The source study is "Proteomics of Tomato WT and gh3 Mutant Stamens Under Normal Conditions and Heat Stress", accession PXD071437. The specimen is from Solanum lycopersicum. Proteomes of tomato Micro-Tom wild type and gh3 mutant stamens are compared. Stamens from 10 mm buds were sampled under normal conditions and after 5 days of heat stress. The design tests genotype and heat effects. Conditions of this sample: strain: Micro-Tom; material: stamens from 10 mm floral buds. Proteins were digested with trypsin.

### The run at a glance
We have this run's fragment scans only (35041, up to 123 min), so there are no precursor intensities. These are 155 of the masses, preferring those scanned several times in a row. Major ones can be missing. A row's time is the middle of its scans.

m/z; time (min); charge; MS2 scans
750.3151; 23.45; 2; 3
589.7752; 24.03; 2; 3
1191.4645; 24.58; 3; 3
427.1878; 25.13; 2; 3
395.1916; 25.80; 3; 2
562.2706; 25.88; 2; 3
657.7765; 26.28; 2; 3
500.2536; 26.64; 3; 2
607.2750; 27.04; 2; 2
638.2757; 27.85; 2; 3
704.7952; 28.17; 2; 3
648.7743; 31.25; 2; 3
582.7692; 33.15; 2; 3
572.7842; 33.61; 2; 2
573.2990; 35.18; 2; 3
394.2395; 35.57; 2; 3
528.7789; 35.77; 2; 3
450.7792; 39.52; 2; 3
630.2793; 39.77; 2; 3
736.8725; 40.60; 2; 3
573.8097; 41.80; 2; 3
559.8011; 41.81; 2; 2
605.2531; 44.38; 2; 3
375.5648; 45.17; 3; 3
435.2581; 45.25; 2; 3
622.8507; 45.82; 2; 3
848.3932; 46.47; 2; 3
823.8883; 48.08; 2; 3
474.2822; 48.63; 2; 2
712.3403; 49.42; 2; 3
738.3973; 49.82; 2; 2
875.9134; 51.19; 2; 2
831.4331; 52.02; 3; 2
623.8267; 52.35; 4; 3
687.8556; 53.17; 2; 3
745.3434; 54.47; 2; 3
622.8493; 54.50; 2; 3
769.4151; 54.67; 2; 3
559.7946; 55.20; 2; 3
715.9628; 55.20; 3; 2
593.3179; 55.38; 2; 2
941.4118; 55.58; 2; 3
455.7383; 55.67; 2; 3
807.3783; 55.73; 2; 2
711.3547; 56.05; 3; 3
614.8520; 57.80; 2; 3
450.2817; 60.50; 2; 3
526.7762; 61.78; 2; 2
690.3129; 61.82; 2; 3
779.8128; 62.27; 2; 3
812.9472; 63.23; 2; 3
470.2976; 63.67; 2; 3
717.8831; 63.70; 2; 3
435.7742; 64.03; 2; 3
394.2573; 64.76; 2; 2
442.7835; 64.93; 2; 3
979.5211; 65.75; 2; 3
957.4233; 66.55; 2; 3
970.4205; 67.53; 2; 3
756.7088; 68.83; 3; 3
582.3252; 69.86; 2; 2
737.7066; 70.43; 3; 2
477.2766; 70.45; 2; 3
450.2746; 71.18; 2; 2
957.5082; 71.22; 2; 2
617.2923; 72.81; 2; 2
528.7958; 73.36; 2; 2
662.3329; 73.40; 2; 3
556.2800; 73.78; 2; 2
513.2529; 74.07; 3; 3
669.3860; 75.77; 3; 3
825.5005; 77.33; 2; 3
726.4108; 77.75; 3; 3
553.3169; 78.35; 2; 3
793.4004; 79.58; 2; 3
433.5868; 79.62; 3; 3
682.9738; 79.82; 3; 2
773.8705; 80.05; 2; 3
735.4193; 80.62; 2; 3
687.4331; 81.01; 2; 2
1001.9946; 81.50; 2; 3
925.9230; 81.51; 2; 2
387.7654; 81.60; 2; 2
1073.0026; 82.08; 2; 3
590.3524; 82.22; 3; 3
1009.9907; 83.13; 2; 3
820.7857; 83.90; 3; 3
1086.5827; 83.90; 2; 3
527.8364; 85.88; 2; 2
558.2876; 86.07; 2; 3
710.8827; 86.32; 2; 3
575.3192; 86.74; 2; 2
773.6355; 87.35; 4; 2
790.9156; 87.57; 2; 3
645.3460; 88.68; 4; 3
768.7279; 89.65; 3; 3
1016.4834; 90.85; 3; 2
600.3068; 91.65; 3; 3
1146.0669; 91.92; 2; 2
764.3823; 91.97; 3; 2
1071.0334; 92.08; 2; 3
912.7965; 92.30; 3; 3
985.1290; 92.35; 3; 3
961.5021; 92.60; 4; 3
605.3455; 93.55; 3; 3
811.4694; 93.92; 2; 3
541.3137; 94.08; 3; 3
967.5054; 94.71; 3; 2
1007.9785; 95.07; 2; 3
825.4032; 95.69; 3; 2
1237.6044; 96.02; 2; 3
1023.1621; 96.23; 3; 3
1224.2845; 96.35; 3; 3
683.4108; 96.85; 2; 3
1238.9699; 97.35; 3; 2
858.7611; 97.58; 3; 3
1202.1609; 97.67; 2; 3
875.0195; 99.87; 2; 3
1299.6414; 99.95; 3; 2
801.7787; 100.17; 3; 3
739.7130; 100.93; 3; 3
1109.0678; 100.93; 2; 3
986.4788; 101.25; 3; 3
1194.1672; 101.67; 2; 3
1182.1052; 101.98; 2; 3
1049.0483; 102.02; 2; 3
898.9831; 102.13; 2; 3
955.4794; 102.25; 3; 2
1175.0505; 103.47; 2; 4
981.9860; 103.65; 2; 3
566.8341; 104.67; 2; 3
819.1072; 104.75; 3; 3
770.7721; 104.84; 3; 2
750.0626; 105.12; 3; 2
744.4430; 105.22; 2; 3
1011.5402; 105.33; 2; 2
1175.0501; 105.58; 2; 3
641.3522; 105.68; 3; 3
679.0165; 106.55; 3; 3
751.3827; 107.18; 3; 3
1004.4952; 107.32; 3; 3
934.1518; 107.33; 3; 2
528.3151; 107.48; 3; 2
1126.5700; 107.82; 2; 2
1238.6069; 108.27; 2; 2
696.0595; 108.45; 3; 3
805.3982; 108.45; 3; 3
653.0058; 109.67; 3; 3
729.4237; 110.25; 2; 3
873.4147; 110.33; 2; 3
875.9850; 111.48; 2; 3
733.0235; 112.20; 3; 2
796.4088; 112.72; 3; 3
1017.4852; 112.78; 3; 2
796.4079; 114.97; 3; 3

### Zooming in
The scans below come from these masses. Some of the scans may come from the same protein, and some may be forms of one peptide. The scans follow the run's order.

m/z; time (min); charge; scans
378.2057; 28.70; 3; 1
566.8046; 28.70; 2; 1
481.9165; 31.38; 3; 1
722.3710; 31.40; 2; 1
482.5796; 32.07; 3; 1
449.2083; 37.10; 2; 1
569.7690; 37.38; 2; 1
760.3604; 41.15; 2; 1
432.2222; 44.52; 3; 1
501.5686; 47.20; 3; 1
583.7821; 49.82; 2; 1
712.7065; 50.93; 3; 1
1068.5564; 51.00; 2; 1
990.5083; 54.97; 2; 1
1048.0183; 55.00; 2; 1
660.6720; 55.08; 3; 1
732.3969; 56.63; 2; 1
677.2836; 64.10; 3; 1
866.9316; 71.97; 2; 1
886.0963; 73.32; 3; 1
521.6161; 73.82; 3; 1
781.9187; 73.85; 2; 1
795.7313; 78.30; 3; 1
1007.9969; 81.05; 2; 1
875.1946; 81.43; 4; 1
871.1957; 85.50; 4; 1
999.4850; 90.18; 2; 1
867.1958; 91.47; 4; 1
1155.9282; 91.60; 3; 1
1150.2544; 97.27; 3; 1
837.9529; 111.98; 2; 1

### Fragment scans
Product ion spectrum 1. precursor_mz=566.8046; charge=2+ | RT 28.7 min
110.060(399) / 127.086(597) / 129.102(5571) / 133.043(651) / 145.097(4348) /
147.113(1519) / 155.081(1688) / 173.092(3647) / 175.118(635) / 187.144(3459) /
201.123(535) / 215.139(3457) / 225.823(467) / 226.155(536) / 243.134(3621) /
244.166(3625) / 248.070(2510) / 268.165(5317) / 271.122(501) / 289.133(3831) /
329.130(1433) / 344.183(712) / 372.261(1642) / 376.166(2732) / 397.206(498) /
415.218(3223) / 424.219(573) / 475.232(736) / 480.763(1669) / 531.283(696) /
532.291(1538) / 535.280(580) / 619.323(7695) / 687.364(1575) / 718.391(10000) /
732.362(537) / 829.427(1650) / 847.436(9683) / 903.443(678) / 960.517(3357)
Fragment annotation:
* 147.11 = y1 +K
* 244.17 = y2 +P
* 372.26 = y3 +K
* 532.29 = y4 +C[Carbamidomethyl]
* 619.32 = y5 +S
* 718.39 = y6 +V
* 847.44 = y7 +E
* 424.22 = y7^2+
* 960.52 = y8 +L
* 480.76 = y8^2+
* 531.28 = y9^2+ +T
* 173.09 = b2 +AT
* 415.22 = b4 +LE
* 129.10 = y1-18
* 226.16 = y2-18
* 829.43 = y7-18
* 155.08 = b2-18
* 268.17 = b3-18
* 397.21 = b4-18
* 145.10 = a2
* 187.14 = internal-TL-28
* 215.14 = internal-TL
* 243.13 = internal-LE
* 248.07 = internal-SC[Carbamidomethyl]
* 289.13 = internal-C[Carbamidomethyl]K
* 344.18 = internal-TLE
* 376.17 = internal-SC[Carbamidomethyl]K
* 475.23 = internal-VSC[Carbamidomethyl]K
* 133.04 = imm C(cam)
Putative peptide: ATLEVSC[Carbamidomethyl]KPK (firm, 99%)
Protein: Complex III subunit VI (A0A3Q7I5P6)

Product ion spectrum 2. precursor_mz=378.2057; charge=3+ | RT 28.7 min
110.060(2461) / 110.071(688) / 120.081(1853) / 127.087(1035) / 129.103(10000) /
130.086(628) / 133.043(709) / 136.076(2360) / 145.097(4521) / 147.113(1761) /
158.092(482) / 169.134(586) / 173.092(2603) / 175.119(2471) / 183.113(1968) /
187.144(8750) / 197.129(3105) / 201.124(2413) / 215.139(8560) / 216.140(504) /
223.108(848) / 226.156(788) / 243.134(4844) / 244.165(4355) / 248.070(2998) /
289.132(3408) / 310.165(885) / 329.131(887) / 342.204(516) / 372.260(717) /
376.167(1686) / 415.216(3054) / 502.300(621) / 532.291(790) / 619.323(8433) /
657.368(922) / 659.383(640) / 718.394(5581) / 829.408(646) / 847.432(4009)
Same neutral mass as scan 1, in a different charge state and at about the same time. The peaks in common include that scan's b4, y1, y2, y3, y4, y5, y6 and y7.
Fragment annotation:
* 147.11 = y1 +K
* 244.17 = y2 +P
* 372.26 = y3 +K
* 532.29 = y4 +C[Carbamidomethyl]
* 619.32 = y5 +S
* 310.17 = y5^2+
* 718.39 = y6 +V
* 847.43 = y7 +E
* 173.09 = b2 +AT
* 415.22 = b4 +LE
* 129.10 = y1-18
* 130.09 = y1-17
* 226.16 = y2-18
* 145.10 = a2
* 342.20 = internal-LEV
* 376.17 = internal-SC[Carbamidomethyl]K
* 133.04 = imm C(cam)
Putative peptide: ATLEVSC[Carbamidomethyl]KPK (firm, 99%)
Protein: Complex III subunit VI (A0A3Q7I5P6)

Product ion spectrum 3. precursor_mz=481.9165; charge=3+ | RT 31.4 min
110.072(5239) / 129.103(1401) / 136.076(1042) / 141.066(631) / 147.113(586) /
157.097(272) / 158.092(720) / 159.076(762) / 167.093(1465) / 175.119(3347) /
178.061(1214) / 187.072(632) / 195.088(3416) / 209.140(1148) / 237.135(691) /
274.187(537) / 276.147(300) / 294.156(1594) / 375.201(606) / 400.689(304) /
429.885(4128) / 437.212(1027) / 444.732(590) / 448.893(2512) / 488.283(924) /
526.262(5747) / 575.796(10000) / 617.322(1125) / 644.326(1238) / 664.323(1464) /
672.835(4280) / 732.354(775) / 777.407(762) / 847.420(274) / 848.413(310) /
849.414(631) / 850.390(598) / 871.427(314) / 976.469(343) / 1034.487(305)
Fragment annotation:
* 175.12 = y1 +R
* 375.20 = y3 +AE
* 488.28 = y4 +L
* 617.32 = y5 +E
* 732.35 = y6 +D
* 444.73 = y7^2+ +R
* 526.26 = y8^2+ +Y
* 575.80 = y9^2+ +V
* 644.33 = y10^2+ +H
* 429.89 = y10^3+
* 672.84 = y11^2+ +G
* 448.89 = y11^3+
* 157.10 = b2 +VG
* 294.16 = b3 +H
* 158.09 = y1-17
* 871.43 = y7-17
* 1034.49 = y8-17
* 664.32 = y11-17^2+
* 276.15 = b3-18
* 129.10 = a2
* 167.09 = internal-GH-28
* 195.09 = internal-GH
* 209.14 = internal-HV-28
* 237.14 = internal-HV
* 110.07 = imm H
* 136.08 = imm Y
Putative peptide: VGHVYRDELAER (firm, 99%)
Protein: Cupin type-1 domain-containing protein (LOC101260540, A0A3Q7H3C7)

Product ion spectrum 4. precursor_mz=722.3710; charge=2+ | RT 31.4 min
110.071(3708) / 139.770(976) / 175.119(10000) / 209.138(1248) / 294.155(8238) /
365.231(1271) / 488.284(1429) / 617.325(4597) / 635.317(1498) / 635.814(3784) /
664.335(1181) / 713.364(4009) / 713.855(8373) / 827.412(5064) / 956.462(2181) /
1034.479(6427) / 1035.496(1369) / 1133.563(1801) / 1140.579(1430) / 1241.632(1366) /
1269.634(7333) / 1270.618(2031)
Same neutral mass as scan 3, at another charge and at about the same time. Recurring here: that scan's b3, y1, y4 and y5.
Fragment annotation:
* 175.12 = y1 +R
* 488.28 = y4 +LAE
* 617.33 = y5 +E
* 294.16 = b3 +VGH
* 827.41 = b7
* 956.46 = b8 +E
* 1140.58 = b10 +LA
* 1269.63 = b11 +E
* 635.32 = b11^2+
* 1034.48 = y8-17
* 1133.56 = y9-17
* 1270.62 = y10-17
* 635.81 = y10-17^2+
* 1241.63 = a11
* 713.36 = p-18^2+
* 713.86 = p-17^2+
* 110.07 = imm H
Putative peptide: VGHVYRDELAER (good, 90%)
Protein: Cupin type-1 domain-containing protein (LOC101260540, A0A3Q7H3C7)

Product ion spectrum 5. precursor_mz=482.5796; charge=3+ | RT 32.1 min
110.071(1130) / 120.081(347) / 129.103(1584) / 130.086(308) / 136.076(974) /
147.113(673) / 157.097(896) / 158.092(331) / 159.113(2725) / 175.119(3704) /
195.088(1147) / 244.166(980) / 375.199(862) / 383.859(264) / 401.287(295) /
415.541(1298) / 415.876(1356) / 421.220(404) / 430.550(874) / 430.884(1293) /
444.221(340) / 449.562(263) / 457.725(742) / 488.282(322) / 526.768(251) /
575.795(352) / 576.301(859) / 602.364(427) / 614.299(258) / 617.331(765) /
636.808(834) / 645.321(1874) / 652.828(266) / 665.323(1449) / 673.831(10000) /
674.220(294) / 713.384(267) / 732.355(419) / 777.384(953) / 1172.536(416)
Fragment annotation:
* 175.12 = y1 +R
* 375.20 = y3 +AE
* 488.28 = y4 +L
* 617.33 = y5 +E
* 732.36 = y6 +D
* 575.80 = y9^2+ +VYR
* 157.10 = b2 +VG
* 158.09 = y1-17
* 526.77 = b9-17^2+
* 129.10 = a2
* 110.07 = imm H
* 136.08 = imm Y
* 576.30 = y9^2+ iso1
Putative peptide: VGHVYRDELAER at M+2 (good, 90%)
Protein: Cupin type-1 domain-containing protein (LOC101260540, A0A3Q7H3C7)

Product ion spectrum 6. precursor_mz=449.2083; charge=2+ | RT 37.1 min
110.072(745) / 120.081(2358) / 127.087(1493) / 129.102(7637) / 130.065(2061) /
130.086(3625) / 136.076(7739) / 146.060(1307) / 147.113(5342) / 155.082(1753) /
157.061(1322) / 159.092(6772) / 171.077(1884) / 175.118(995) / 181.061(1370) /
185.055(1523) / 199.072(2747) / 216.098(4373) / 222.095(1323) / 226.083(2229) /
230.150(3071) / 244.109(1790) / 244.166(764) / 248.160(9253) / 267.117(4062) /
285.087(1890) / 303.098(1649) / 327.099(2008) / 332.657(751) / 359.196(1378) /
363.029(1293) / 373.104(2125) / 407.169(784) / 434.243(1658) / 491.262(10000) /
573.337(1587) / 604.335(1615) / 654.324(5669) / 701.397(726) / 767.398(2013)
Fragment annotation:
* 147.11 = y1 +K
* 248.16 = y2 +T
* 434.24 = y3 +W
* 491.26 = y4 +G
* 654.32 = y5 +Y
* 129.10 = y1-18
* 130.09 = y1-17
* 230.15 = y2-18
* 226.08 = b2-18
* 216.10 = a2
* 244.11 = internal-GW
* 407.17 = internal-YGW
* 136.08 = imm Y
* 159.09 = imm W
Putative peptide: NEYGWTK (firm, 99%)
Protein: Cupin type-1 domain-containing protein (LOC101260540, A0A3Q7H3C7)

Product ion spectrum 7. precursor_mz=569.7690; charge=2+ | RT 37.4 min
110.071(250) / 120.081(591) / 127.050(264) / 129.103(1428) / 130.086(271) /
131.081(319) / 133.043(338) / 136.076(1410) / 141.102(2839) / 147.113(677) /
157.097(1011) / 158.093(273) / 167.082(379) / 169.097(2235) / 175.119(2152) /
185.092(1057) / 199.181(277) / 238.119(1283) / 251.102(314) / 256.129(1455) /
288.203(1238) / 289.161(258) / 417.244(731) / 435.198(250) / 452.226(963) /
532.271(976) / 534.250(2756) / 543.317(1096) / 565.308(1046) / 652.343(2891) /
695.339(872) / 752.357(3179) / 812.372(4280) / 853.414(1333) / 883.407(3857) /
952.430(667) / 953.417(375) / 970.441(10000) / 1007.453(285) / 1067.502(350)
Fragment annotation:
* 175.12 = y1 +R
* 289.16 = y2 +N
* 452.23 = y3 +Y
* 565.31 = y4 +L
* 652.34 = y5 +S
* 812.37 = y6 +C[Carbamidomethyl]
* 883.41 = y7 +A
* 970.44 = y8 +S
* 1067.50 = y9 +P
* 534.25 = y9^2+
* 169.10 = b2 +AP
* 256.13 = b3 +S
* 158.09 = y1-17
* 435.20 = y3-17
* 952.43 = y8-18
* 953.42 = y8-17
* 238.12 = b3-18
* 141.10 = a2
* 157.10 = internal-PS-28
* 167.08 = internal-PS-18
* 185.09 = internal-PS
* 133.04 = imm C(cam)
* 136.08 = imm Y
Putative peptide: APSAC[Carbamidomethyl]SLYNR (firm, 99%)
Protein: Cupin type-1 domain-containing protein (LOC101260540, A0A3Q7H3C7)

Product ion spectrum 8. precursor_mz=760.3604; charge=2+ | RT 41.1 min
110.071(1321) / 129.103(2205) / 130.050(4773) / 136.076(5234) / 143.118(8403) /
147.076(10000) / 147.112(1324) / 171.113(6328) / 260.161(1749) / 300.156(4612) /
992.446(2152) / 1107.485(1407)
Fragment annotation:
* 147.11 = y1 +K
* 992.45 = y8
* 1107.49 = y9 +D
* 300.16 = b3 +EAV
* 129.10 = y1-18
Putative peptide: EAVLDFFESMGFK (good, 90%)
Protein: ABC transporter domain-containing protein (A0A3Q7GNC0)

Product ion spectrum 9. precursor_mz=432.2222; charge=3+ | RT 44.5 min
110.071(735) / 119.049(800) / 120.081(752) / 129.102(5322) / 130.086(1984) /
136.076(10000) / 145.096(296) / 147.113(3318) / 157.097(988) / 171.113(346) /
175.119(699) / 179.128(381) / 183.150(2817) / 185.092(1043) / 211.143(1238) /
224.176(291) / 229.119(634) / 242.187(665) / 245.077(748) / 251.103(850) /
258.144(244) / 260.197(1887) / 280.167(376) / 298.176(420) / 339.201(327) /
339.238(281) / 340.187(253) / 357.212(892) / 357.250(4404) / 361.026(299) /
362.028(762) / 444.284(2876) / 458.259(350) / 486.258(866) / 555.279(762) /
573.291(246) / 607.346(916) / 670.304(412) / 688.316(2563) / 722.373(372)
Fragment annotation:
* 147.11 = y1 +K
* 260.20 = y2 +L
* 357.25 = y3 +P
* 179.13 = y3^2+
* 444.28 = y4 +S
* 607.35 = y5 +Y
* 722.37 = y6 +D
* 242.19 = b2 +KL
* 357.21 = b3 +D
* 486.26 = b4 +E
* 573.29 = b5 +S
* 688.32 = b6 +D
* 129.10 = y1-18
* 130.09 = y1-17
* 339.24 = y3-18
* 224.18 = b2-18
* 339.20 = b3-18
* 340.19 = b3-17
* 555.28 = b5-18
* 670.30 = b6-18
* 458.26 = a4
* 157.10 = internal-SP-28
* 183.15 = internal-PL-28
* 185.09 = internal-SP
* 211.14 = internal-PL
* 229.12 = internal-LD
* 245.08 = internal-DE
* 251.10 = internal-YS
* 280.17 = internal-SPL-18
* 298.18 = internal-SPL
* 136.08 = imm Y
Putative peptide: KLDESDYSPLK (firm, 99%)
Protein: Cupin type-1 domain-containing protein (LOC101260540, A0A3Q7H3C7)

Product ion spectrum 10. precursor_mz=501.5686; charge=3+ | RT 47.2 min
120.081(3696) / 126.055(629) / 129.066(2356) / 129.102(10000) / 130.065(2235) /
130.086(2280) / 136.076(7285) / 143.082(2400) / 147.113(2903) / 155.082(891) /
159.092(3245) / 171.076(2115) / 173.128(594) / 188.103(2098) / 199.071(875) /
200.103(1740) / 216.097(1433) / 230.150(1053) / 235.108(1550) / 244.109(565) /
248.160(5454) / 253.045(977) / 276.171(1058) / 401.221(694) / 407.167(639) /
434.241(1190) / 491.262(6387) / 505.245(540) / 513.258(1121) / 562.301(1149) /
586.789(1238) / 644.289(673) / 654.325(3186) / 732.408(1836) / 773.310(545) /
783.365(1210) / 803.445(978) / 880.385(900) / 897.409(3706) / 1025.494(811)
Against scan 6, the neutral mass is about 605.28 Da heavier. The peaks in common include scan 6's y1, y2, y3, y4 and y5.
Fragment annotation:
* 147.11 = y1 +K
* 248.16 = y2 +T
* 434.24 = y3 +W
* 491.26 = y4 +G
* 654.33 = y5 +Y
* 783.37 = y6 +E
* 897.41 = y7 +N
* 1025.49 = y8 +K
* 513.26 = y8^2+
* 586.79 = y9^2+ +F
* 216.10 = b2 +NT
* 129.10 = y1-18
* 130.09 = y1-17
* 230.15 = y2-18
* 880.39 = y7-17
* 199.07 = b2-17
* 188.10 = a2
* 244.11 = internal-GW
* 276.17 = internal-FK
* 120.08 = imm F
* 136.08 = imm Y
* 159.09 = imm W
Putative peptide: NTDFKNEYGWTK (firm, 99%)
Protein: Cupin type-1 domain-containing protein (LOC101260540, A0A3Q7H3C7)

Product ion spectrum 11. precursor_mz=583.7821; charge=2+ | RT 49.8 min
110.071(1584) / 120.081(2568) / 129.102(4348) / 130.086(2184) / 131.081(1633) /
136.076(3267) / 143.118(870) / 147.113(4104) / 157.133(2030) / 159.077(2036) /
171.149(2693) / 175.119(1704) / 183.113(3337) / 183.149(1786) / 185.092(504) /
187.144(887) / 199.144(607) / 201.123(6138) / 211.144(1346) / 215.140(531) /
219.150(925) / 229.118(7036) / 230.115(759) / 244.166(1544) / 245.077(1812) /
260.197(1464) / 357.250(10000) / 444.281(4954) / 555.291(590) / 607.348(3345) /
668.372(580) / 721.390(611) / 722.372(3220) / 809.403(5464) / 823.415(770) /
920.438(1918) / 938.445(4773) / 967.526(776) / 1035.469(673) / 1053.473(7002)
Against scan 9, the neutral mass is about 128.10 Da lighter. Recurring here: that scan's y1, y2, y3, y4, y5 and y6. Shifted by that mass: scan 9's b3 to 229.12 (b2 here).
Fragment annotation:
* 147.11 = y1 +K
* 260.20 = y2 +L
* 357.25 = y3 +P
* 444.28 = y4 +S
* 607.35 = y5 +Y
* 722.37 = y6 +D
* 809.40 = y7 +S
* 938.45 = y8 +E
* 1053.47 = y9 +D
* 229.12 = b2 +LD
* 129.10 = y1-18
* 130.09 = y1-17
* 920.44 = y8-18
* 1035.47 = y9-18
* 201.12 = a2
* 183.15 = internal-PL-28
* 185.09 = internal-SP
* 211.14 = internal-PL
* 245.08 = internal-DE
* 136.08 = imm Y
Putative peptide: LDESDYSPLK (firm, 99%)
Protein: Cupin type-1 domain-containing protein (LOC101260540, A0A3Q7H3C7)

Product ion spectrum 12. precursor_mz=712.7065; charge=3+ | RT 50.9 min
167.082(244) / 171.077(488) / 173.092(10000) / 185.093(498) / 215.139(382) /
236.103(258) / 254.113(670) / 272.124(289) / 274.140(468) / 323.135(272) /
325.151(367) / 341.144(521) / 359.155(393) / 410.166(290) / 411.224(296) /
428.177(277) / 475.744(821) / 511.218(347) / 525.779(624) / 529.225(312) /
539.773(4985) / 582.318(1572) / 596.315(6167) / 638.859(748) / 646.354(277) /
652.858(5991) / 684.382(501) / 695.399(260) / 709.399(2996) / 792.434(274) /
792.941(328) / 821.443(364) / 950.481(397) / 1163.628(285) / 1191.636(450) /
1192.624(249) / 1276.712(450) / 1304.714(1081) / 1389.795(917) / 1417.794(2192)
Fragment annotation:
* 173.09 = y2 +PG
* 274.14 = y3 +T
* 684.38 = b6
* 821.44 = b7 +H
* 411.22 = b7^2+
* 950.48 = b8 +E
* 475.74 = b8^2+
* 539.77 = b9^2+ +Q
* 596.32 = b10^2+ +I
* 1304.71 = b11 +I
* 652.86 = b11^2+
* 1417.79 = b12 +L
* 709.40 = b12^2+
* 792.43 = b14-18^2+
* 1276.71 = a11
* 1389.80 = a12
* 167.08 = internal-PS-18
* 185.09 = internal-PS
* 215.14 = internal-IT
* 254.11 = internal-PSS-18
* 272.12 = internal-PSS
* 359.16 = internal-PSSS
* 792.94 = b14-18^2+ iso1
Putative peptide: RITNAQHEQIILPSSSSTPG (good, 90%)
Protein: Cupin type-1 domain-containing protein (LOC101260540, A0A3Q7H3C7)

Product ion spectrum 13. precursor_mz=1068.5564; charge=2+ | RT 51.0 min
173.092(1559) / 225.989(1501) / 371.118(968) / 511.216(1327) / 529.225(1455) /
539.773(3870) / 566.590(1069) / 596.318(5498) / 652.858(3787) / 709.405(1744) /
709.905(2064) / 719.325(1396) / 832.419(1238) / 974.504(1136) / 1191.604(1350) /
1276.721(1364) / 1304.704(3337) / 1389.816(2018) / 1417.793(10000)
The same neutral mass as scan 12, at another charge and at about the same time. The peaks in common include that scan's b10^2+, b11, b11^2+, b12, b12^2+ and y2.
Fragment annotation:
* 173.09 = y2 +PG
* 719.33 = y8
* 832.42 = y9 +L
* 1191.60 = b10
* 596.32 = b10^2+
* 1304.70 = b11 +I
* 652.86 = b11^2+
* 1417.79 = b12 +L
* 709.41 = b12^2+
* 1276.72 = a11
* 709.91 = b12^2+ iso1
Putative peptide: RITNAQHEQIILPSSSSTPG (tentative, 60%)
Protein: Cupin type-1 domain-containing protein (LOC101260540, A0A3Q7H3C7), if the peptide is right

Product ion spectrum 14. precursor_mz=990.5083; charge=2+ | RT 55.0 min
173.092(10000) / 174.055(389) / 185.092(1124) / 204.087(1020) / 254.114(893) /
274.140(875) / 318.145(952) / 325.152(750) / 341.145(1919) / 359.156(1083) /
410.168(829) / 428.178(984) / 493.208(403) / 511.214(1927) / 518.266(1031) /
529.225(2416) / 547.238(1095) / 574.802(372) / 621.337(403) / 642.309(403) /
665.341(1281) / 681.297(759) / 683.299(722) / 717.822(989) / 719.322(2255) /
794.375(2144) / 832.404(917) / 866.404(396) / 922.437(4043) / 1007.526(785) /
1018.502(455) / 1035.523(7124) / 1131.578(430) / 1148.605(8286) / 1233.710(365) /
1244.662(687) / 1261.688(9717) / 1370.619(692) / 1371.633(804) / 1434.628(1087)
Compared with scan 12, the neutral mass is about 156.10 Da lighter. Shared peaks include that scan's y2 and y3. Shifted by that mass, divided by the ion's charge: scan 12's b7 to 665.34 (b6 here), b8 to 794.38 (b7 here), b10^2+ to 518.27 (b9^2+ here), b11 to 1148.61 (b10 here), b11^2+ to 574.80 (b10^2+ here).
Fragment annotation:
* 173.09 = y2 +PG
* 274.14 = y3 +T
* 719.32 = y8
* 832.40 = y9 +L
* 665.34 = b6
* 794.38 = b7 +E
* 922.44 = b8 +Q
* 1035.52 = b9 +I
* 518.27 = b9^2+
* 1148.61 = b10 +I
* 574.80 = b10^2+
* 1261.69 = b11 +L
* 1018.50 = b9-17
* 1131.58 = b10-17
* 1244.66 = b11-17
* 1007.53 = a9
* 185.09 = internal-PS
* 359.16 = internal-PSSS
* 547.24 = internal-PSSSST
Putative peptide: ITNAQHEQIILPSSSSTPG (good, 90%)
Protein: Cupin type-1 domain-containing protein (LOC101260540, A0A3Q7H3C7)

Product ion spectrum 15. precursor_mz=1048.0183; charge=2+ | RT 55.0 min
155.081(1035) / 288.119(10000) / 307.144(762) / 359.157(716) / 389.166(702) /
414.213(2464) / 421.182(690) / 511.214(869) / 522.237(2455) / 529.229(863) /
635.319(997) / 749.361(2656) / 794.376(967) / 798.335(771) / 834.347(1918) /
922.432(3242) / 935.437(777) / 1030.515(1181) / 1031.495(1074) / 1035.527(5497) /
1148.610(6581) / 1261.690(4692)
Compared with scan 14, the neutral mass is about 115.02 Da heavier. Recurring here: that scan's b7, b8, b9, b10 and b11. Shifted by that mass: scan 14's y2 to 288.12 (y3 here), y3 to 389.17 (y4 here), y8 to 834.35 (y9 here).
Fragment annotation:
* 288.12 = y3 +PGD
* 389.17 = y4 +T
* 834.35 = y9
* 794.38 = b7
* 922.43 = b8 +Q
* 1035.53 = b9 +I
* 1148.61 = b10 +I
* 1261.69 = b11 +L
* 155.08 = internal-PG
* 359.16 = internal-PSSS
Putative peptide: ITNAQHEQIILPSSSSTPGD (good, 90%)
Protein: Cupin type-1 domain-containing protein (LOC101260540, A0A3Q7H3C7)

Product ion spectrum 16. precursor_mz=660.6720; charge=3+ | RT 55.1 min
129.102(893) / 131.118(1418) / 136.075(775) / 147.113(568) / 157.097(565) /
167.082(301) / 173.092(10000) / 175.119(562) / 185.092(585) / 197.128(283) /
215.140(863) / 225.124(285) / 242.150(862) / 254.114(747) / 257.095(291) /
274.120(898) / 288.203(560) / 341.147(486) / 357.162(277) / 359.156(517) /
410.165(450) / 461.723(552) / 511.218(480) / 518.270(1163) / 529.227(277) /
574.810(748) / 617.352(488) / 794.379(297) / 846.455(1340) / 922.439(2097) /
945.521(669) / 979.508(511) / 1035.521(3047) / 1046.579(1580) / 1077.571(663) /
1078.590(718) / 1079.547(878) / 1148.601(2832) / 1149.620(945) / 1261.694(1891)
The same neutral mass as scan 14, in a different charge state and at about the same time. Recurring here: scan 14's b7, b8, b9, b9^2+, b10, b10^2+, b11 and y2.
Fragment annotation:
* 173.09 = y2 +PG
* 215.14 = b2 +IT
* 794.38 = b7
* 922.44 = b8 +Q
* 461.72 = b8^2+
* 1035.52 = b9 +I
* 518.27 = b9^2+
* 1148.60 = b10 +I
* 574.81 = b10^2+
* 1261.69 = b11 +L
* 197.13 = b2-18
* 157.10 = internal-PS-28
* 167.08 = internal-PS-18
* 185.09 = internal-PS
* 242.15 = internal-QI
* 359.16 = internal-PSSS
Putative peptide: ITNAQHEQIILPSSSSTPG (good, 90%)
Protein: Cupin type-1 domain-containing protein (LOC101260540, A0A3Q7H3C7)

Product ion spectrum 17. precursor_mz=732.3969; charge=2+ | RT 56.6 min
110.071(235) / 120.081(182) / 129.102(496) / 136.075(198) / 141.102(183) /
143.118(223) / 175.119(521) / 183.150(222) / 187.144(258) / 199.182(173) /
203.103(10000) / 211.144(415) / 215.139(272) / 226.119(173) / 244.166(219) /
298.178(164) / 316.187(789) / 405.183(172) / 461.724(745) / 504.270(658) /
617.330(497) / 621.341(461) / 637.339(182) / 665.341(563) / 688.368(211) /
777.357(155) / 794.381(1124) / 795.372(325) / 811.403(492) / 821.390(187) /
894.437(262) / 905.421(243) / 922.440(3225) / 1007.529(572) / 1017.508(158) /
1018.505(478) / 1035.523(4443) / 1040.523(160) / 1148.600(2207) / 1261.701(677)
Against scan 16, this peptide measures about 516.21 Da lighter. Shared peaks include scan 16's b2, b7, b8, b8^2+, b9, b10 and b11.
Fragment annotation:
* 203.10 = y2 +PS
* 316.19 = y3 +L
* 215.14 = b2 +IT
* 665.34 = b6
* 794.38 = b7 +E
* 922.44 = b8 +Q
* 461.72 = b8^2+
* 1035.52 = b9 +I
* 1148.60 = b10 +I
* 1261.70 = b11 +L
* 298.18 = y3-18
* 777.36 = b7-17
* 1017.51 = b9-18
* 1018.51 = b9-17
* 187.14 = a2
* 637.34 = a6
* 1007.53 = a9
* 183.15 = internal-LP-28
* 211.14 = internal-LP
* 110.07 = imm H
Putative peptide: ITNAQHEQIILPS (firm, 99%)
Protein: Cupin type-1 domain-containing protein (LOC101260540, A0A3Q7H3C7)

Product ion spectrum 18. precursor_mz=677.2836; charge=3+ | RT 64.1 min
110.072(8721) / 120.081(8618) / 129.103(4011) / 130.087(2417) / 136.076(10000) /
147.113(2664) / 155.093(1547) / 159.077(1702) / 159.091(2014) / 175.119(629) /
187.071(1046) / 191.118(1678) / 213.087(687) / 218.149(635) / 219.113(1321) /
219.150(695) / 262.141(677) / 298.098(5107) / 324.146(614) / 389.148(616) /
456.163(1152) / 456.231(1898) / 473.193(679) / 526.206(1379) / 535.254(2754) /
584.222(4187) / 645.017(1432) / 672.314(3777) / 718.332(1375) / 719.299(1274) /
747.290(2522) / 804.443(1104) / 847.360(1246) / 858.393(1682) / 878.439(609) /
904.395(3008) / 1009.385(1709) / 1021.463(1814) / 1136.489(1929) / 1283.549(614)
Fragment annotation:
* 147.11 = y1 +K
* 262.14 = y2 +D
* 535.25 = y4 +C[Carbamidomethyl]I
* 672.31 = y5 +H
* 858.39 = y6 +W
* 1021.46 = y7 +Y
* 1136.49 = y8 +D
* 1283.55 = y9 +F
* 298.10 = b2 +HC[Carbamidomethyl]
* 456.16 = b4 +TG
* 584.22 = b5 +Q
* 747.29 = b6 +Y
* 1009.39 = b8 +FD
* 129.10 = y1-18
* 130.09 = y1-17
* 719.30 = a6
* 159.08 = internal-TG
* 324.15 = internal-WH
* 389.15 = internal-C[Carbamidomethyl]ID
* 526.21 = internal-HC[Carbamidomethyl]ID
* 110.07 = imm H
* 120.08 = imm F
* 136.08 = imm Y
* 159.09 = imm W
Putative peptide: HC[Carbamidomethyl]TGQYFDYWHC[Carbamidomethyl]IDK (firm, 99%)
Protein: Complex III subunit VI (A0A3Q7I5P6)

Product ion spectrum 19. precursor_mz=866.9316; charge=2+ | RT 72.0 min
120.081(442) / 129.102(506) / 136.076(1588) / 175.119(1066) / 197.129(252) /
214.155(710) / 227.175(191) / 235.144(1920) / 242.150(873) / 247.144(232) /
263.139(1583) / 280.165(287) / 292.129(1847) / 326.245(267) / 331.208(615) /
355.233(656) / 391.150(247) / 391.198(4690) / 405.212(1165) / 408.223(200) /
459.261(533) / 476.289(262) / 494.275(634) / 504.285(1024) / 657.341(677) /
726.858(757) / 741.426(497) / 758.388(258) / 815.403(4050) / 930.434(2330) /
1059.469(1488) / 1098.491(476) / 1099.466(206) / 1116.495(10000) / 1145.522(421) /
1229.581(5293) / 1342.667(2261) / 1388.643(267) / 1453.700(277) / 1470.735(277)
Fragment annotation:
* 175.12 = y1 +R
* 331.21 = y3 +GV
* 494.28 = y4 +Y
* 657.34 = y5 +Y
* 758.39 = y6 +T
* 815.40 = y7 +G
* 930.43 = y8 +D
* 1059.47 = y9 +E
* 1116.50 = y10 +G
* 1229.58 = y11 +L
* 1342.67 = y12 +L
* 1470.74 = y13 +Q
* 263.14 = b2 +VY
* 391.20 = b3 +Q
* 504.29 = b4 +L
* 1098.49 = y10-18
* 1099.47 = y10-17
* 1453.70 = y13-17
* 726.86 = y13-18^2+
* 235.14 = a2
* 476.29 = a4
* 214.16 = internal-QL-28
* 227.18 = internal-LL
* 242.15 = internal-QL
* 292.13 = internal-YQ
* 355.23 = internal-QLL
* 405.21 = internal-YQL
* 136.08 = imm Y
Putative peptide: VYQLLGEDGTYYGVR (firm, 99%)
Protein: Phosphatidyl-N-methylethanolamine N-methyltransferase (LOC101257780, A0A3Q7HTA3)

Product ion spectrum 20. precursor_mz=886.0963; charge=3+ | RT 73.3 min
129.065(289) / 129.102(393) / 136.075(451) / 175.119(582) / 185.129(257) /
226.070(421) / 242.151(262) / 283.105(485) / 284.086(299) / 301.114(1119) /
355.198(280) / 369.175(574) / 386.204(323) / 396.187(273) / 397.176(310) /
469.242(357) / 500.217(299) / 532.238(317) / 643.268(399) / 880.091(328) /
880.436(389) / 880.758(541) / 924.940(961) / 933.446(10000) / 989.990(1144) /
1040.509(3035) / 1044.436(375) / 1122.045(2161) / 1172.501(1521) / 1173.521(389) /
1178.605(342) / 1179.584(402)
Fragment annotation:
* 175.12 = y1 +R
* 933.45 = y16^2+
* 989.99 = y17^2+ +I
* 1040.51 = y18^2+ +T
* 1122.05 = y19^2+ +Y
* 301.11 = b3 +QGD
* 924.94 = y16-17^2+
* 283.11 = b3-18
* 284.09 = b3-17
* 396.19 = b4-18
* 397.18 = b4-17
* 880.09 = p-18^3+
* 129.07 = internal-AG
* 136.08 = imm Y
Putative peptide: QGDIYTIPAGSAFYLENRNENQR (good, 90%)
Protein: Cupin type-1 domain-containing protein (LOC101260540, A0A3Q7H3C7)

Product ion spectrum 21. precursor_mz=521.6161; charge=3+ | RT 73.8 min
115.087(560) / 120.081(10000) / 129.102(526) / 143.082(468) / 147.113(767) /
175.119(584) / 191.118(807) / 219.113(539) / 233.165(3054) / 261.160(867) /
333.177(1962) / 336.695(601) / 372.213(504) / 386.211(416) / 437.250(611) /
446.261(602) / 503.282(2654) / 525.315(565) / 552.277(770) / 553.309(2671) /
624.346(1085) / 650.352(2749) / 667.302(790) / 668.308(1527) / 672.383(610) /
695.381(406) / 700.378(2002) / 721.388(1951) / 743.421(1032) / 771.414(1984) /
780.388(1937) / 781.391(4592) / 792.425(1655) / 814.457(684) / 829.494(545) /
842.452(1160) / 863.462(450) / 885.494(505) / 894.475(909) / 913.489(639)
Fragment annotation:
* 147.11 = y1 +K
* 333.18 = y3 +GE
* 446.26 = y4 +I
* 503.28 = y5 +G
* 650.35 = y6 +F
* 721.39 = y7 +A
* 792.43 = y8 +A
* 863.46 = y9 +A
* 553.31 = b5
* 700.38 = b6 +F
* 771.41 = b7 +A
* 386.21 = b7^2+
* 842.45 = b8 +A
* 913.49 = b9 +A
* 129.10 = y1-18
* 525.32 = a5
* 672.38 = a6
* 743.42 = a7
* 814.46 = a8
* 885.49 = a9
* 115.09 = internal-AA-28
* 143.08 = internal-AA
* 191.12 = internal-FA-28
* 219.11 = internal-FA
* 120.08 = imm F
Putative peptide: LRGPEFAAAFGIGEK (firm, 99%)
Protein: Cupin type-1 domain-containing protein (LOC101260540, A0A3Q7H3C7)

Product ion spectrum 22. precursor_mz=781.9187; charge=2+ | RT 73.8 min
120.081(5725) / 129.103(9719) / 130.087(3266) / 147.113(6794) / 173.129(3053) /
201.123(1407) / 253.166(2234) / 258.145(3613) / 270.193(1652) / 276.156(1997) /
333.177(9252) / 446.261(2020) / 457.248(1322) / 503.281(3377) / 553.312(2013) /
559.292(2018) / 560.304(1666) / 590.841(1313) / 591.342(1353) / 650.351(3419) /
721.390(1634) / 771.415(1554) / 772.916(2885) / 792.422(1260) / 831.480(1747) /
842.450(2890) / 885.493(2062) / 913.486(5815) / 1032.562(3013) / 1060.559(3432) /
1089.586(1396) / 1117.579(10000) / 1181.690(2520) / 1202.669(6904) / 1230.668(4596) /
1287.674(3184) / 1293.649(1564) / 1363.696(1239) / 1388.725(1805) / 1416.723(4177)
Same neutral mass as scan 21, in a different charge state and at about the same time. Shared peaks include scan 21's b9, y1, y3, y4, y5, y6, y7 and y8.
Fragment annotation:
* 147.11 = y1 +K
* 276.16 = y2 +E
* 333.18 = y3 +G
* 446.26 = y4 +I
* 503.28 = y5 +G
* 650.35 = y6 +F
* 721.39 = y7 +A
* 792.42 = y8 +A
* 1293.65 = y13
* 270.19 = b2 +LR
* 553.31 = b5 +GPE
* 771.42 = b7 +FA
* 842.45 = b8 +A
* 913.49 = b9 +A
* 457.25 = b9^2+
* 1060.56 = b10 +F
* 1117.58 = b11 +G
* 559.29 = b11^2+
* 1230.67 = b12 +I
* 1287.67 = b13 +G
* 1416.72 = b14 +E
* 129.10 = y1-18
* 130.09 = y1-17
* 258.15 = y2-18
* 253.17 = b2-17
* 885.49 = a9
* 1032.56 = a10
* 1089.59 = a11
* 1202.67 = a12
* 1388.73 = a14
* 772.92 = p-18^2+
* 120.08 = imm F
Putative peptide: LRGPEFAAAFGIGEK (firm, 99%)
Protein: Cupin type-1 domain-containing protein (LOC101260540, A0A3Q7H3C7)

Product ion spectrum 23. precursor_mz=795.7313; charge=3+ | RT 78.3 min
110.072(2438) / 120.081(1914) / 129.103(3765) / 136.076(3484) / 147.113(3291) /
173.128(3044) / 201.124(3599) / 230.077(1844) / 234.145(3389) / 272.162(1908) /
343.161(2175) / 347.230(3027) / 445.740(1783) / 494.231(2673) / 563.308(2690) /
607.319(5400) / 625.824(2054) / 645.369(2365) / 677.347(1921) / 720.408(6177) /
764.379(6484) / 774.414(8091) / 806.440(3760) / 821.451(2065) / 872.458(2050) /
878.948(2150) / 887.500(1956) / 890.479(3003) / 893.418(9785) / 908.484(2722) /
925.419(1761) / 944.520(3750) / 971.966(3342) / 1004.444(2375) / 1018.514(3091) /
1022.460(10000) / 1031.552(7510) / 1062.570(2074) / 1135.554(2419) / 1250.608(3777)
Fragment annotation:
* 147.11 = y1 +K
* 234.15 = y2 +S
* 347.23 = y3 +L
* 563.31 = y5 +SE
* 677.35 = y6 +N
* 764.38 = y7 +S
* 893.42 = y8 +E
* 1022.46 = y9 +E
* 1135.55 = y10 +L
* 494.23 = b4
* 607.32 = b5 +L
* 720.41 = b6 +I
* 821.45 = b7 +T
* 908.48 = b8 +S
* 625.82 = b11^2+ +LND
* 129.10 = y1-18
* 1004.44 = y9-18
* 890.48 = b8-18
* 445.74 = b8-18^2+
* 173.13 = internal-SL-28
* 201.12 = internal-SL
* 230.08 = internal-ND
* 343.16 = internal-LND
* 110.07 = imm H
Putative peptide: LQHDLITSLNDLEESNSELSK (firm, 99%)
Protein: Uncharacterized protein (A0A3Q7IC65)

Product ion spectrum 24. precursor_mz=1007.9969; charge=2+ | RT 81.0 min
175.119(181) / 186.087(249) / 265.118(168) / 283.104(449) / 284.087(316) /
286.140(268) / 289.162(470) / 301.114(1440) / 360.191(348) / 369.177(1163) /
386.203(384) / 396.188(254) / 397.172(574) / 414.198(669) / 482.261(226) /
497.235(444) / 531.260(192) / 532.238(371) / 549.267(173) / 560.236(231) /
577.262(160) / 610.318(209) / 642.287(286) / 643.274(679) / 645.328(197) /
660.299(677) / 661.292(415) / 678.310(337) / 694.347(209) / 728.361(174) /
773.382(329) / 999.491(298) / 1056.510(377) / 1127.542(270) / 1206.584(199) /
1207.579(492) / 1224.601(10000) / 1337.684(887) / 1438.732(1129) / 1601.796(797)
Fragment annotation:
* 175.12 = y1 +R
* 289.16 = y2 +N
* 694.35 = y5 +YLE
* 999.49 = y8 +SAF
* 1056.51 = y9 +G
* 1127.54 = y10 +A
* 1224.60 = y11 +P
* 1337.68 = y12 +I
* 1438.73 = y13 +T
* 1601.80 = y14 +Y
* 186.09 = b2 +QG
* 301.11 = b3 +D
* 414.20 = b4 +I
* 577.26 = b5 +Y
* 678.31 = b6 +T
* 1206.58 = y11-18
* 1207.58 = y11-17
* 283.10 = b3-18
* 284.09 = b3-17
* 396.19 = b4-18
* 397.17 = b4-17
* 560.24 = b5-17
* 660.30 = b6-18
* 773.38 = b7-18
* 386.20 = a4
* 549.27 = a5
* 265.12 = internal-YT
* 286.14 = internal-GDI
* 531.26 = internal-PAGSAF
Putative peptide: QGDIYTIPAGSAFYLENR (firm, 99%)
Protein: Cupin type-1 domain-containing protein (LOC101260540, A0A3Q7H3C7)

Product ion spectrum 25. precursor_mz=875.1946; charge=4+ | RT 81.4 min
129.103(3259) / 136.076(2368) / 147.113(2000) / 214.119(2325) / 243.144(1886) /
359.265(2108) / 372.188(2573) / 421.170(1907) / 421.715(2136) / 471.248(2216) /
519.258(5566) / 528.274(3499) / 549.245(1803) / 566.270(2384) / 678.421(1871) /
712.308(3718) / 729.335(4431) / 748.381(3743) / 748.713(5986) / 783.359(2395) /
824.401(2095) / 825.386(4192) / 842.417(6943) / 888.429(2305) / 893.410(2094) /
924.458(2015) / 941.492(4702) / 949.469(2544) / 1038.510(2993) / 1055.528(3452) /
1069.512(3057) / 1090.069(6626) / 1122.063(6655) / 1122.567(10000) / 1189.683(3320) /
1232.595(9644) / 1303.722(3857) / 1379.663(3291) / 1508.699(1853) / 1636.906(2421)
Fragment annotation:
* 147.11 = y1 +K
* 359.27 = y3 +VL
* 678.42 = y6 +YGV
* 1189.68 = y11
* 1303.72 = y12 +N
* 1636.91 = y15 +PHV
* 1122.06 = y21^2+
* 748.38 = y21^3+
* 566.27 = b6
* 729.34 = b7 +Y
* 842.42 = b8 +I
* 421.72 = b8^2+
* 941.49 = b9 +V
* 471.25 = b9^2+
* 1055.53 = b10 +N
* 528.27 = b10^2+
* 129.10 = y1-18
* 1090.07 = y21-64^2+
* 549.25 = b6-17
* 712.31 = b7-17
* 824.40 = b8-18
* 825.39 = b8-17
* 924.46 = b9-17
* 1038.51 = b10-17
* 519.26 = b10-18^2+
* 214.12 = internal-VN
* 136.08 = imm Y
* 748.71 = y21^3+ iso1
* 1122.57 = y21^2+ iso1
Putative peptide: QSGHGVYIVNLSPGSM[Oxidation]M[Oxidation]APHVNPTAIEYGVVLK (good, 90%)
Protein: Cupin type-1 domain-containing protein (LOC101260540, A0A3Q7H3C7)

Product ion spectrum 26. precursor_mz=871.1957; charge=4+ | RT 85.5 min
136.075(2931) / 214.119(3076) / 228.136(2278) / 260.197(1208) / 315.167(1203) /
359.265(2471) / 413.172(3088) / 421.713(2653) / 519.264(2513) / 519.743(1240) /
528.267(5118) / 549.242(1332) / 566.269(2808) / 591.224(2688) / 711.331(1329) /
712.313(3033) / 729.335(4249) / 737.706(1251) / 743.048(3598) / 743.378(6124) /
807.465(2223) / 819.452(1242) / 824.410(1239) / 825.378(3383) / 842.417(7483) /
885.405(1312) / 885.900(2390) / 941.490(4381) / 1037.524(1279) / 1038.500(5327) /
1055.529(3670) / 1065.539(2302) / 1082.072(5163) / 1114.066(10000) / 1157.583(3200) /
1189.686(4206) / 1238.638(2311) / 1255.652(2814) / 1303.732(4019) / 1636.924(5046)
Relative to scan 25, the neutral mass is about 16.00 Da lighter. The peaks in common include that scan's b8^2+, b9, b10, b10^2+, y3, y11, y12 and y15. Moved by the same mass, divided by the ion's charge: scan 25's y21^2+ to 1114.07, y21^3+ to 743.05.
Fragment annotation:
* 260.20 = y2 +LK
* 359.27 = y3 +V
* 807.47 = y7
* 1189.69 = y11
* 1303.73 = y12 +N
* 1636.92 = y15 +PHV
* 1065.54 = y20^2+
* 1114.07 = y21^2+ +P
* 743.05 = y21^3+
* 1157.58 = y22^2+ +S
* 566.27 = b6
* 729.34 = b7 +Y
* 842.42 = b8 +I
* 421.71 = b8^2+
* 941.49 = b9 +V
* 1055.53 = b10 +N
* 528.27 = b10^2+
* 1255.65 = b12 +LS
* 1082.07 = y21-64^2+
* 549.24 = b6-17
* 711.33 = b7-18
* 712.31 = b7-17
* 824.41 = b8-18
* 1037.52 = b10-18
* 1038.50 = b10-17
* 519.26 = b10-18^2+
* 1238.64 = b12-17
* 214.12 = internal-VN
* 228.14 = internal-NL
* 315.17 = internal-NLS
* 591.22 = internal-PGSM[Oxidation]MA
* 136.08 = imm Y
* 743.38 = y21^3+ iso1
Putative peptide: QSGHGVYIVNLSPGSM[Oxidation]MAPHVNPTAIEYGVVLK (tentative, 55%); or QSGHGVYIVNLSPGSMM[Oxidation]APHVNPTAIEYGVVLK (speculative, 35%)
The doubt is over which residue is modified.
Protein: Cupin type-1 domain-containing protein (LOC101260540, A0A3Q7H3C7)

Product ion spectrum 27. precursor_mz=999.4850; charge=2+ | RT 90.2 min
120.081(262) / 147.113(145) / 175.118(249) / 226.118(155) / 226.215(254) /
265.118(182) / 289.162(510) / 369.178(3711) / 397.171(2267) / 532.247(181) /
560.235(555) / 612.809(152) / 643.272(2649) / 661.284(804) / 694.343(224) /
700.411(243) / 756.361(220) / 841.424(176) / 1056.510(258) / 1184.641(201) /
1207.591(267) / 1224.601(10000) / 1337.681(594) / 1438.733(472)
Against scan 24, the neutral mass is about 17.02 Da lighter. The peaks in common include scan 24's y1, y2, y5, y9, y11, y12 and y13. Moved by the same mass: that scan's b4 to 397.17, b5 to 560.24, b6 to 661.28.
Fragment annotation:
* 175.12 = y1 +R
* 289.16 = y2 +N
* 694.34 = y5 +YLE
* 841.42 = y6 +F
* 1056.51 = y9 +GSA
* 1224.60 = y11 +PA
* 612.81 = y11^2+
* 1337.68 = y12 +I
* 1438.73 = y13 +T
* 397.17 = b4
* 560.24 = b5 +Y
* 661.28 = b6 +T
* 643.27 = b6-18
* 756.36 = b7-18
* 369.18 = a4
* 226.12 = internal-PAG
* 265.12 = internal-YT
* 120.08 = imm F
Putative peptide: [Gln->pyro-Glu]-QGDIYTIPAGSAFYLENR (firm, 99%)
Protein: Cupin type-1 domain-containing protein (LOC101260540, A0A3Q7H3C7)

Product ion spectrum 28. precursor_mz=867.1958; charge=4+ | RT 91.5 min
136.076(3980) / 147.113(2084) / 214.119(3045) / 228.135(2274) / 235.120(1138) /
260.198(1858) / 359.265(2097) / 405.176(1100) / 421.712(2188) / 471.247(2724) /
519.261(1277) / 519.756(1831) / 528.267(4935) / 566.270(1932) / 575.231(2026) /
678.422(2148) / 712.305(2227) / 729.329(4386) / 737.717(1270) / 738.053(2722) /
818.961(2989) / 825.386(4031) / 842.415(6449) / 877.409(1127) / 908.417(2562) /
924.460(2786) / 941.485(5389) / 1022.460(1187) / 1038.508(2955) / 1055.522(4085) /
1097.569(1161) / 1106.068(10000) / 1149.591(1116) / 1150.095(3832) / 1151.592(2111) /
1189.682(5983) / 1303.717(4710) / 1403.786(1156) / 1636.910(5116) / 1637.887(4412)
Against scan 25, this peptide measures about 32.00 Da lighter. Recurring here: scan 25's b10, b10^2+, y1, y3, y6, y11, y12 and y15. Shifted by that mass, divided by the ion's charge: scan 25's y21^2+ to 1106.07, y21^3+ to 737.72.
Fragment annotation:
* 147.11 = y1 +K
* 260.20 = y2 +L
* 359.27 = y3 +V
* 678.42 = y6 +YGV
* 1189.68 = y11
* 1303.72 = y12 +N
* 1636.91 = y15 +PHV
* 818.96 = y15^2+
* 1106.07 = y21^2+
* 737.72 = y21^3+
* 1149.59 = y22^2+ +S
* 566.27 = b6
* 729.33 = b7 +Y
* 842.42 = b8 +I
* 421.71 = b8^2+
* 941.49 = b9 +V
* 471.25 = b9^2+
* 1055.52 = b10 +N
* 528.27 = b10^2+
* 1097.57 = y21-17^2+
* 712.31 = b7-17
* 825.39 = b8-17
* 924.46 = b9-17
* 1038.51 = b10-17
* 519.26 = b10-18^2+
* 519.76 = b10-17^2+
* 1151.59 = b11-17
* 214.12 = internal-VN
* 228.14 = internal-NL
* 235.12 = internal-PH
* 575.23 = internal-PGSMMA
* 136.08 = imm Y
* 738.05 = y21^3+ iso1
Putative peptide: QSGHGVYIVNLSPGSMMAPHVNPTAIEYGVVLK (good, 90%)
Protein: Cupin type-1 domain-containing protein (LOC101260540, A0A3Q7H3C7)

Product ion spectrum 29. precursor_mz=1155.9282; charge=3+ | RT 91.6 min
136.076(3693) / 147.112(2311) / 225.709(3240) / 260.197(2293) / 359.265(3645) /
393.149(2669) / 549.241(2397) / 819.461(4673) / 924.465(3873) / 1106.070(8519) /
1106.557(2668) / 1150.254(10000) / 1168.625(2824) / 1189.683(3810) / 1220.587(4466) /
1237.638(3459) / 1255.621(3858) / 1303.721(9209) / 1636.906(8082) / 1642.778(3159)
Same neutral mass as scan 28, at another charge and at about the same time. Shared peaks include that scan's y1, y2, y3, y11, y12, y15 and y21^2+.
Fragment annotation:
* 147.11 = y1 +K
* 260.20 = y2 +L
* 359.27 = y3 +V
* 1189.68 = y11
* 1303.72 = y12 +N
* 1636.91 = y15 +PHV
* 1106.07 = y21^2+
* 393.15 = b4-17
* 549.24 = b6-17
* 924.47 = b9-17
* 1237.64 = b12-18
* 1150.25 = p-17^3+
* 136.08 = imm Y
Putative peptide: QSGHGVYIVNLSPGSMMAPHVNPTAIEYGVVLK (good, 90%)
Protein: Cupin type-1 domain-containing protein (LOC101260540, A0A3Q7H3C7)

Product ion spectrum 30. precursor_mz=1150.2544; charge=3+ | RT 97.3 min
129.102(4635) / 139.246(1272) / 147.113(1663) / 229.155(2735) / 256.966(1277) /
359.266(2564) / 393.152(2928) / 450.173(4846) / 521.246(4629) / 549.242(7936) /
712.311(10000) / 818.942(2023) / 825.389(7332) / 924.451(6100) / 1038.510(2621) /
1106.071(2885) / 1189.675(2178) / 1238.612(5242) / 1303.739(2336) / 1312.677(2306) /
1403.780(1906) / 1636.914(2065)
Compared with scan 28, this peptide measures about 17.01 Da lighter. The peaks in common include scan 28's y1, y3, y11, y12, y15, y15^2+ and y21^2+. Moved by the same mass: scan 28's b7 to 712.31, b8 to 825.39, b9 to 924.45, b10 to 1038.51.
Fragment annotation:
* 147.11 = y1 +K
* 359.27 = y3 +VL
* 1189.68 = y11
* 1303.74 = y12 +N
* 1636.91 = y15 +PHV
* 818.94 = y15^2+
* 1106.07 = y21^2+
* 1312.68 = y25^2+
* 393.15 = b4
* 450.17 = b5 +G
* 549.24 = b6 +V
* 712.31 = b7 +Y
* 825.39 = b8 +I
* 924.45 = b9 +V
* 1038.51 = b10 +N
* 1238.61 = b12 +LS
* 129.10 = y1-18
* 521.25 = a6
Putative peptide: [Gln->pyro-Glu]-QSGHGVYIVNLSPGSMMAPHVNPTAIEYGVVLK (good, 90%)
Protein: Cupin type-1 domain-containing protein (LOC101260540, A0A3Q7H3C7)

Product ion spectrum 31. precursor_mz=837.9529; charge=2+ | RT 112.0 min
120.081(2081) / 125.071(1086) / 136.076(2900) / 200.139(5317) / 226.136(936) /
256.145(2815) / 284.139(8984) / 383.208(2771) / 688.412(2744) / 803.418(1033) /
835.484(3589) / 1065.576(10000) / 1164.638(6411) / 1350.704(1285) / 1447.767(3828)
Fragment annotation:
* 688.41 = y6
* 835.48 = y7 +F
* 1065.58 = y9 +TE
* 1164.64 = y10 +V
* 1350.70 = y11 +W
* 1447.77 = y12 +P
* 200.14 = a2
* 256.15 = internal-PW-28
* 284.14 = internal-PW
* 383.21 = internal-PWV
* 120.08 = imm F
Putative peptide: NIPWVTEFPFGVIR (good, 90%)
Protein: Phosphatidyl-N-methylethanolamine N-methyltransferase (LOC101257780, A0A3Q7HTA3)

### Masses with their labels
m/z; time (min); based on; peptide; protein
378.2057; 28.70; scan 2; ATLEVSC[Carbamidomethyl]KPK; Complex III subunit VI (A0A3Q7I5P6)
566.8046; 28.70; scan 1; ATLEVSC[Carbamidomethyl]KPK; Complex III subunit VI (A0A3Q7I5P6)
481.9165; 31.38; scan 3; VGHVYRDELAER; Cupin type-1 domain-containing protein (A0A3Q7H3C7)
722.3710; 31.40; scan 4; VGHVYRDELAER; Cupin type-1 domain-containing protein (A0A3Q7H3C7)
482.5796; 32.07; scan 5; VGHVYRDELAER at M+2; Cupin type-1 domain-containing protein (A0A3Q7H3C7)
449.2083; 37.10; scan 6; NEYGWTK; Cupin type-1 domain-containing protein (A0A3Q7H3C7)
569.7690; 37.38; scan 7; APSAC[Carbamidomethyl]SLYNR; Cupin type-1 domain-containing protein (A0A3Q7H3C7)
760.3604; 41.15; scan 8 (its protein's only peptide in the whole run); EAVLDFFESMGFK; ABC transporter domain-containing protein (A0A3Q7GNC0) (rests on one peptide)
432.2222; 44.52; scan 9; KLDESDYSPLK; Cupin type-1 domain-containing protein (A0A3Q7H3C7)
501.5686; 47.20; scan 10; NTDFKNEYGWTK; Cupin type-1 domain-containing protein (A0A3Q7H3C7)
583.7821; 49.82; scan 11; LDESDYSPLK; Cupin type-1 domain-containing protein (A0A3Q7H3C7)
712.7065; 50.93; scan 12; RITNAQHEQIILPSSSSTPG; Cupin type-1 domain-containing protein (A0A3Q7H3C7)
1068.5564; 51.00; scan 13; RITNAQHEQIILPSSSSTPG (uncertain); Cupin type-1 domain-containing protein (A0A3Q7H3C7), if the peptide is right
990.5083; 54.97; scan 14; ITNAQHEQIILPSSSSTPG; Cupin type-1 domain-containing protein (A0A3Q7H3C7)
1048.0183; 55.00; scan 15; ITNAQHEQIILPSSSSTPGD; Cupin type-1 domain-containing protein (A0A3Q7H3C7)
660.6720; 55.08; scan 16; ITNAQHEQIILPSSSSTPG; Cupin type-1 domain-containing protein (A0A3Q7H3C7)
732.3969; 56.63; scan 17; ITNAQHEQIILPS; Cupin type-1 domain-containing protein (A0A3Q7H3C7)
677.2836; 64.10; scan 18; HC[Carbamidomethyl]TGQYFDYWHC[Carbamidomethyl]IDK; Complex III subunit VI (A0A3Q7I5P6)
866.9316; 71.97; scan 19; VYQLLGEDGTYYGVR; Phosphatidyl-N-methylethanolamine N-methyltransferase (A0A3Q7HTA3)
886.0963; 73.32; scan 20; QGDIYTIPAGSAFYLENRNENQR; Cupin type-1 domain-containing protein (A0A3Q7H3C7)
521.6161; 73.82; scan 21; LRGPEFAAAFGIGEK; Cupin type-1 domain-containing protein (A0A3Q7H3C7)
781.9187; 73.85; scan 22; LRGPEFAAAFGIGEK; Cupin type-1 domain-containing protein (A0A3Q7H3C7)
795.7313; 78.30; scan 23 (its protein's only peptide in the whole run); LQHDLITSLNDLEESNSELSK; Uncharacterized protein (A0A3Q7IC65) (rests on one peptide)
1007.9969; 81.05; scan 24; QGDIYTIPAGSAFYLENR; Cupin type-1 domain-containing protein (A0A3Q7H3C7)
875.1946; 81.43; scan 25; QSGHGVYIVNLSPGSM[Oxidation]M[Oxidation]APHVNPTAIEYGVVLK; Cupin type-1 domain-containing protein (A0A3Q7H3C7)
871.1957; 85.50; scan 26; QSGHGVYIVNLSPGSM[Oxidation]MAPHVNPTAIEYGVVLK (site uncertain); Cupin type-1 domain-containing protein (A0A3Q7H3C7)
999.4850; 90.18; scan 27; [Gln->pyro-Glu]-QGDIYTIPAGSAFYLENR; Cupin type-1 domain-containing protein (A0A3Q7H3C7)
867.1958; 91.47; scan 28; QSGHGVYIVNLSPGSMMAPHVNPTAIEYGVVLK; Cupin type-1 domain-containing protein (A0A3Q7H3C7)
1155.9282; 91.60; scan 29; QSGHGVYIVNLSPGSMMAPHVNPTAIEYGVVLK; Cupin type-1 domain-containing protein (A0A3Q7H3C7)
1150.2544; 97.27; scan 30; [Gln->pyro-Glu]-QSGHGVYIVNLSPGSMMAPHVNPTAIEYGVVLK; Cupin type-1 domain-containing protein (A0A3Q7H3C7)
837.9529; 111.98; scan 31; NIPWVTEFPFGVIR; Phosphatidyl-N-methylethanolamine N-methyltransferase (A0A3Q7HTA3)

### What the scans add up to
- Scans 1, 2 and 18: 2 peptides of Complex III subunit VI (A0A3Q7I5P6). These scans cover residues 86-95 and 119-133 of its 144 residues.
- Scans 3, 4, 5, 6, 7, 9, 10, 11, 12, 14, 15, 16, 17, 20, 21, 22, 24, 25, 26, 27, 28, 29 and 30: 14 peptides of Cupin type-1 domain-containing protein (LOC101260540, A0A3Q7H3C7). These scans cover residues 108-119, 123-145, 279-344, 415-429 and 433-453 of its 455 residues. Scan 13 may belong here too.
- Scans 19 and 31: 2 peptides of Phosphatidyl-N-methylethanolamine N-methyltransferase (LOC101257780, A0A3Q7HTA3). These scans cover residues 83-97 and 101-114 of its 164 residues.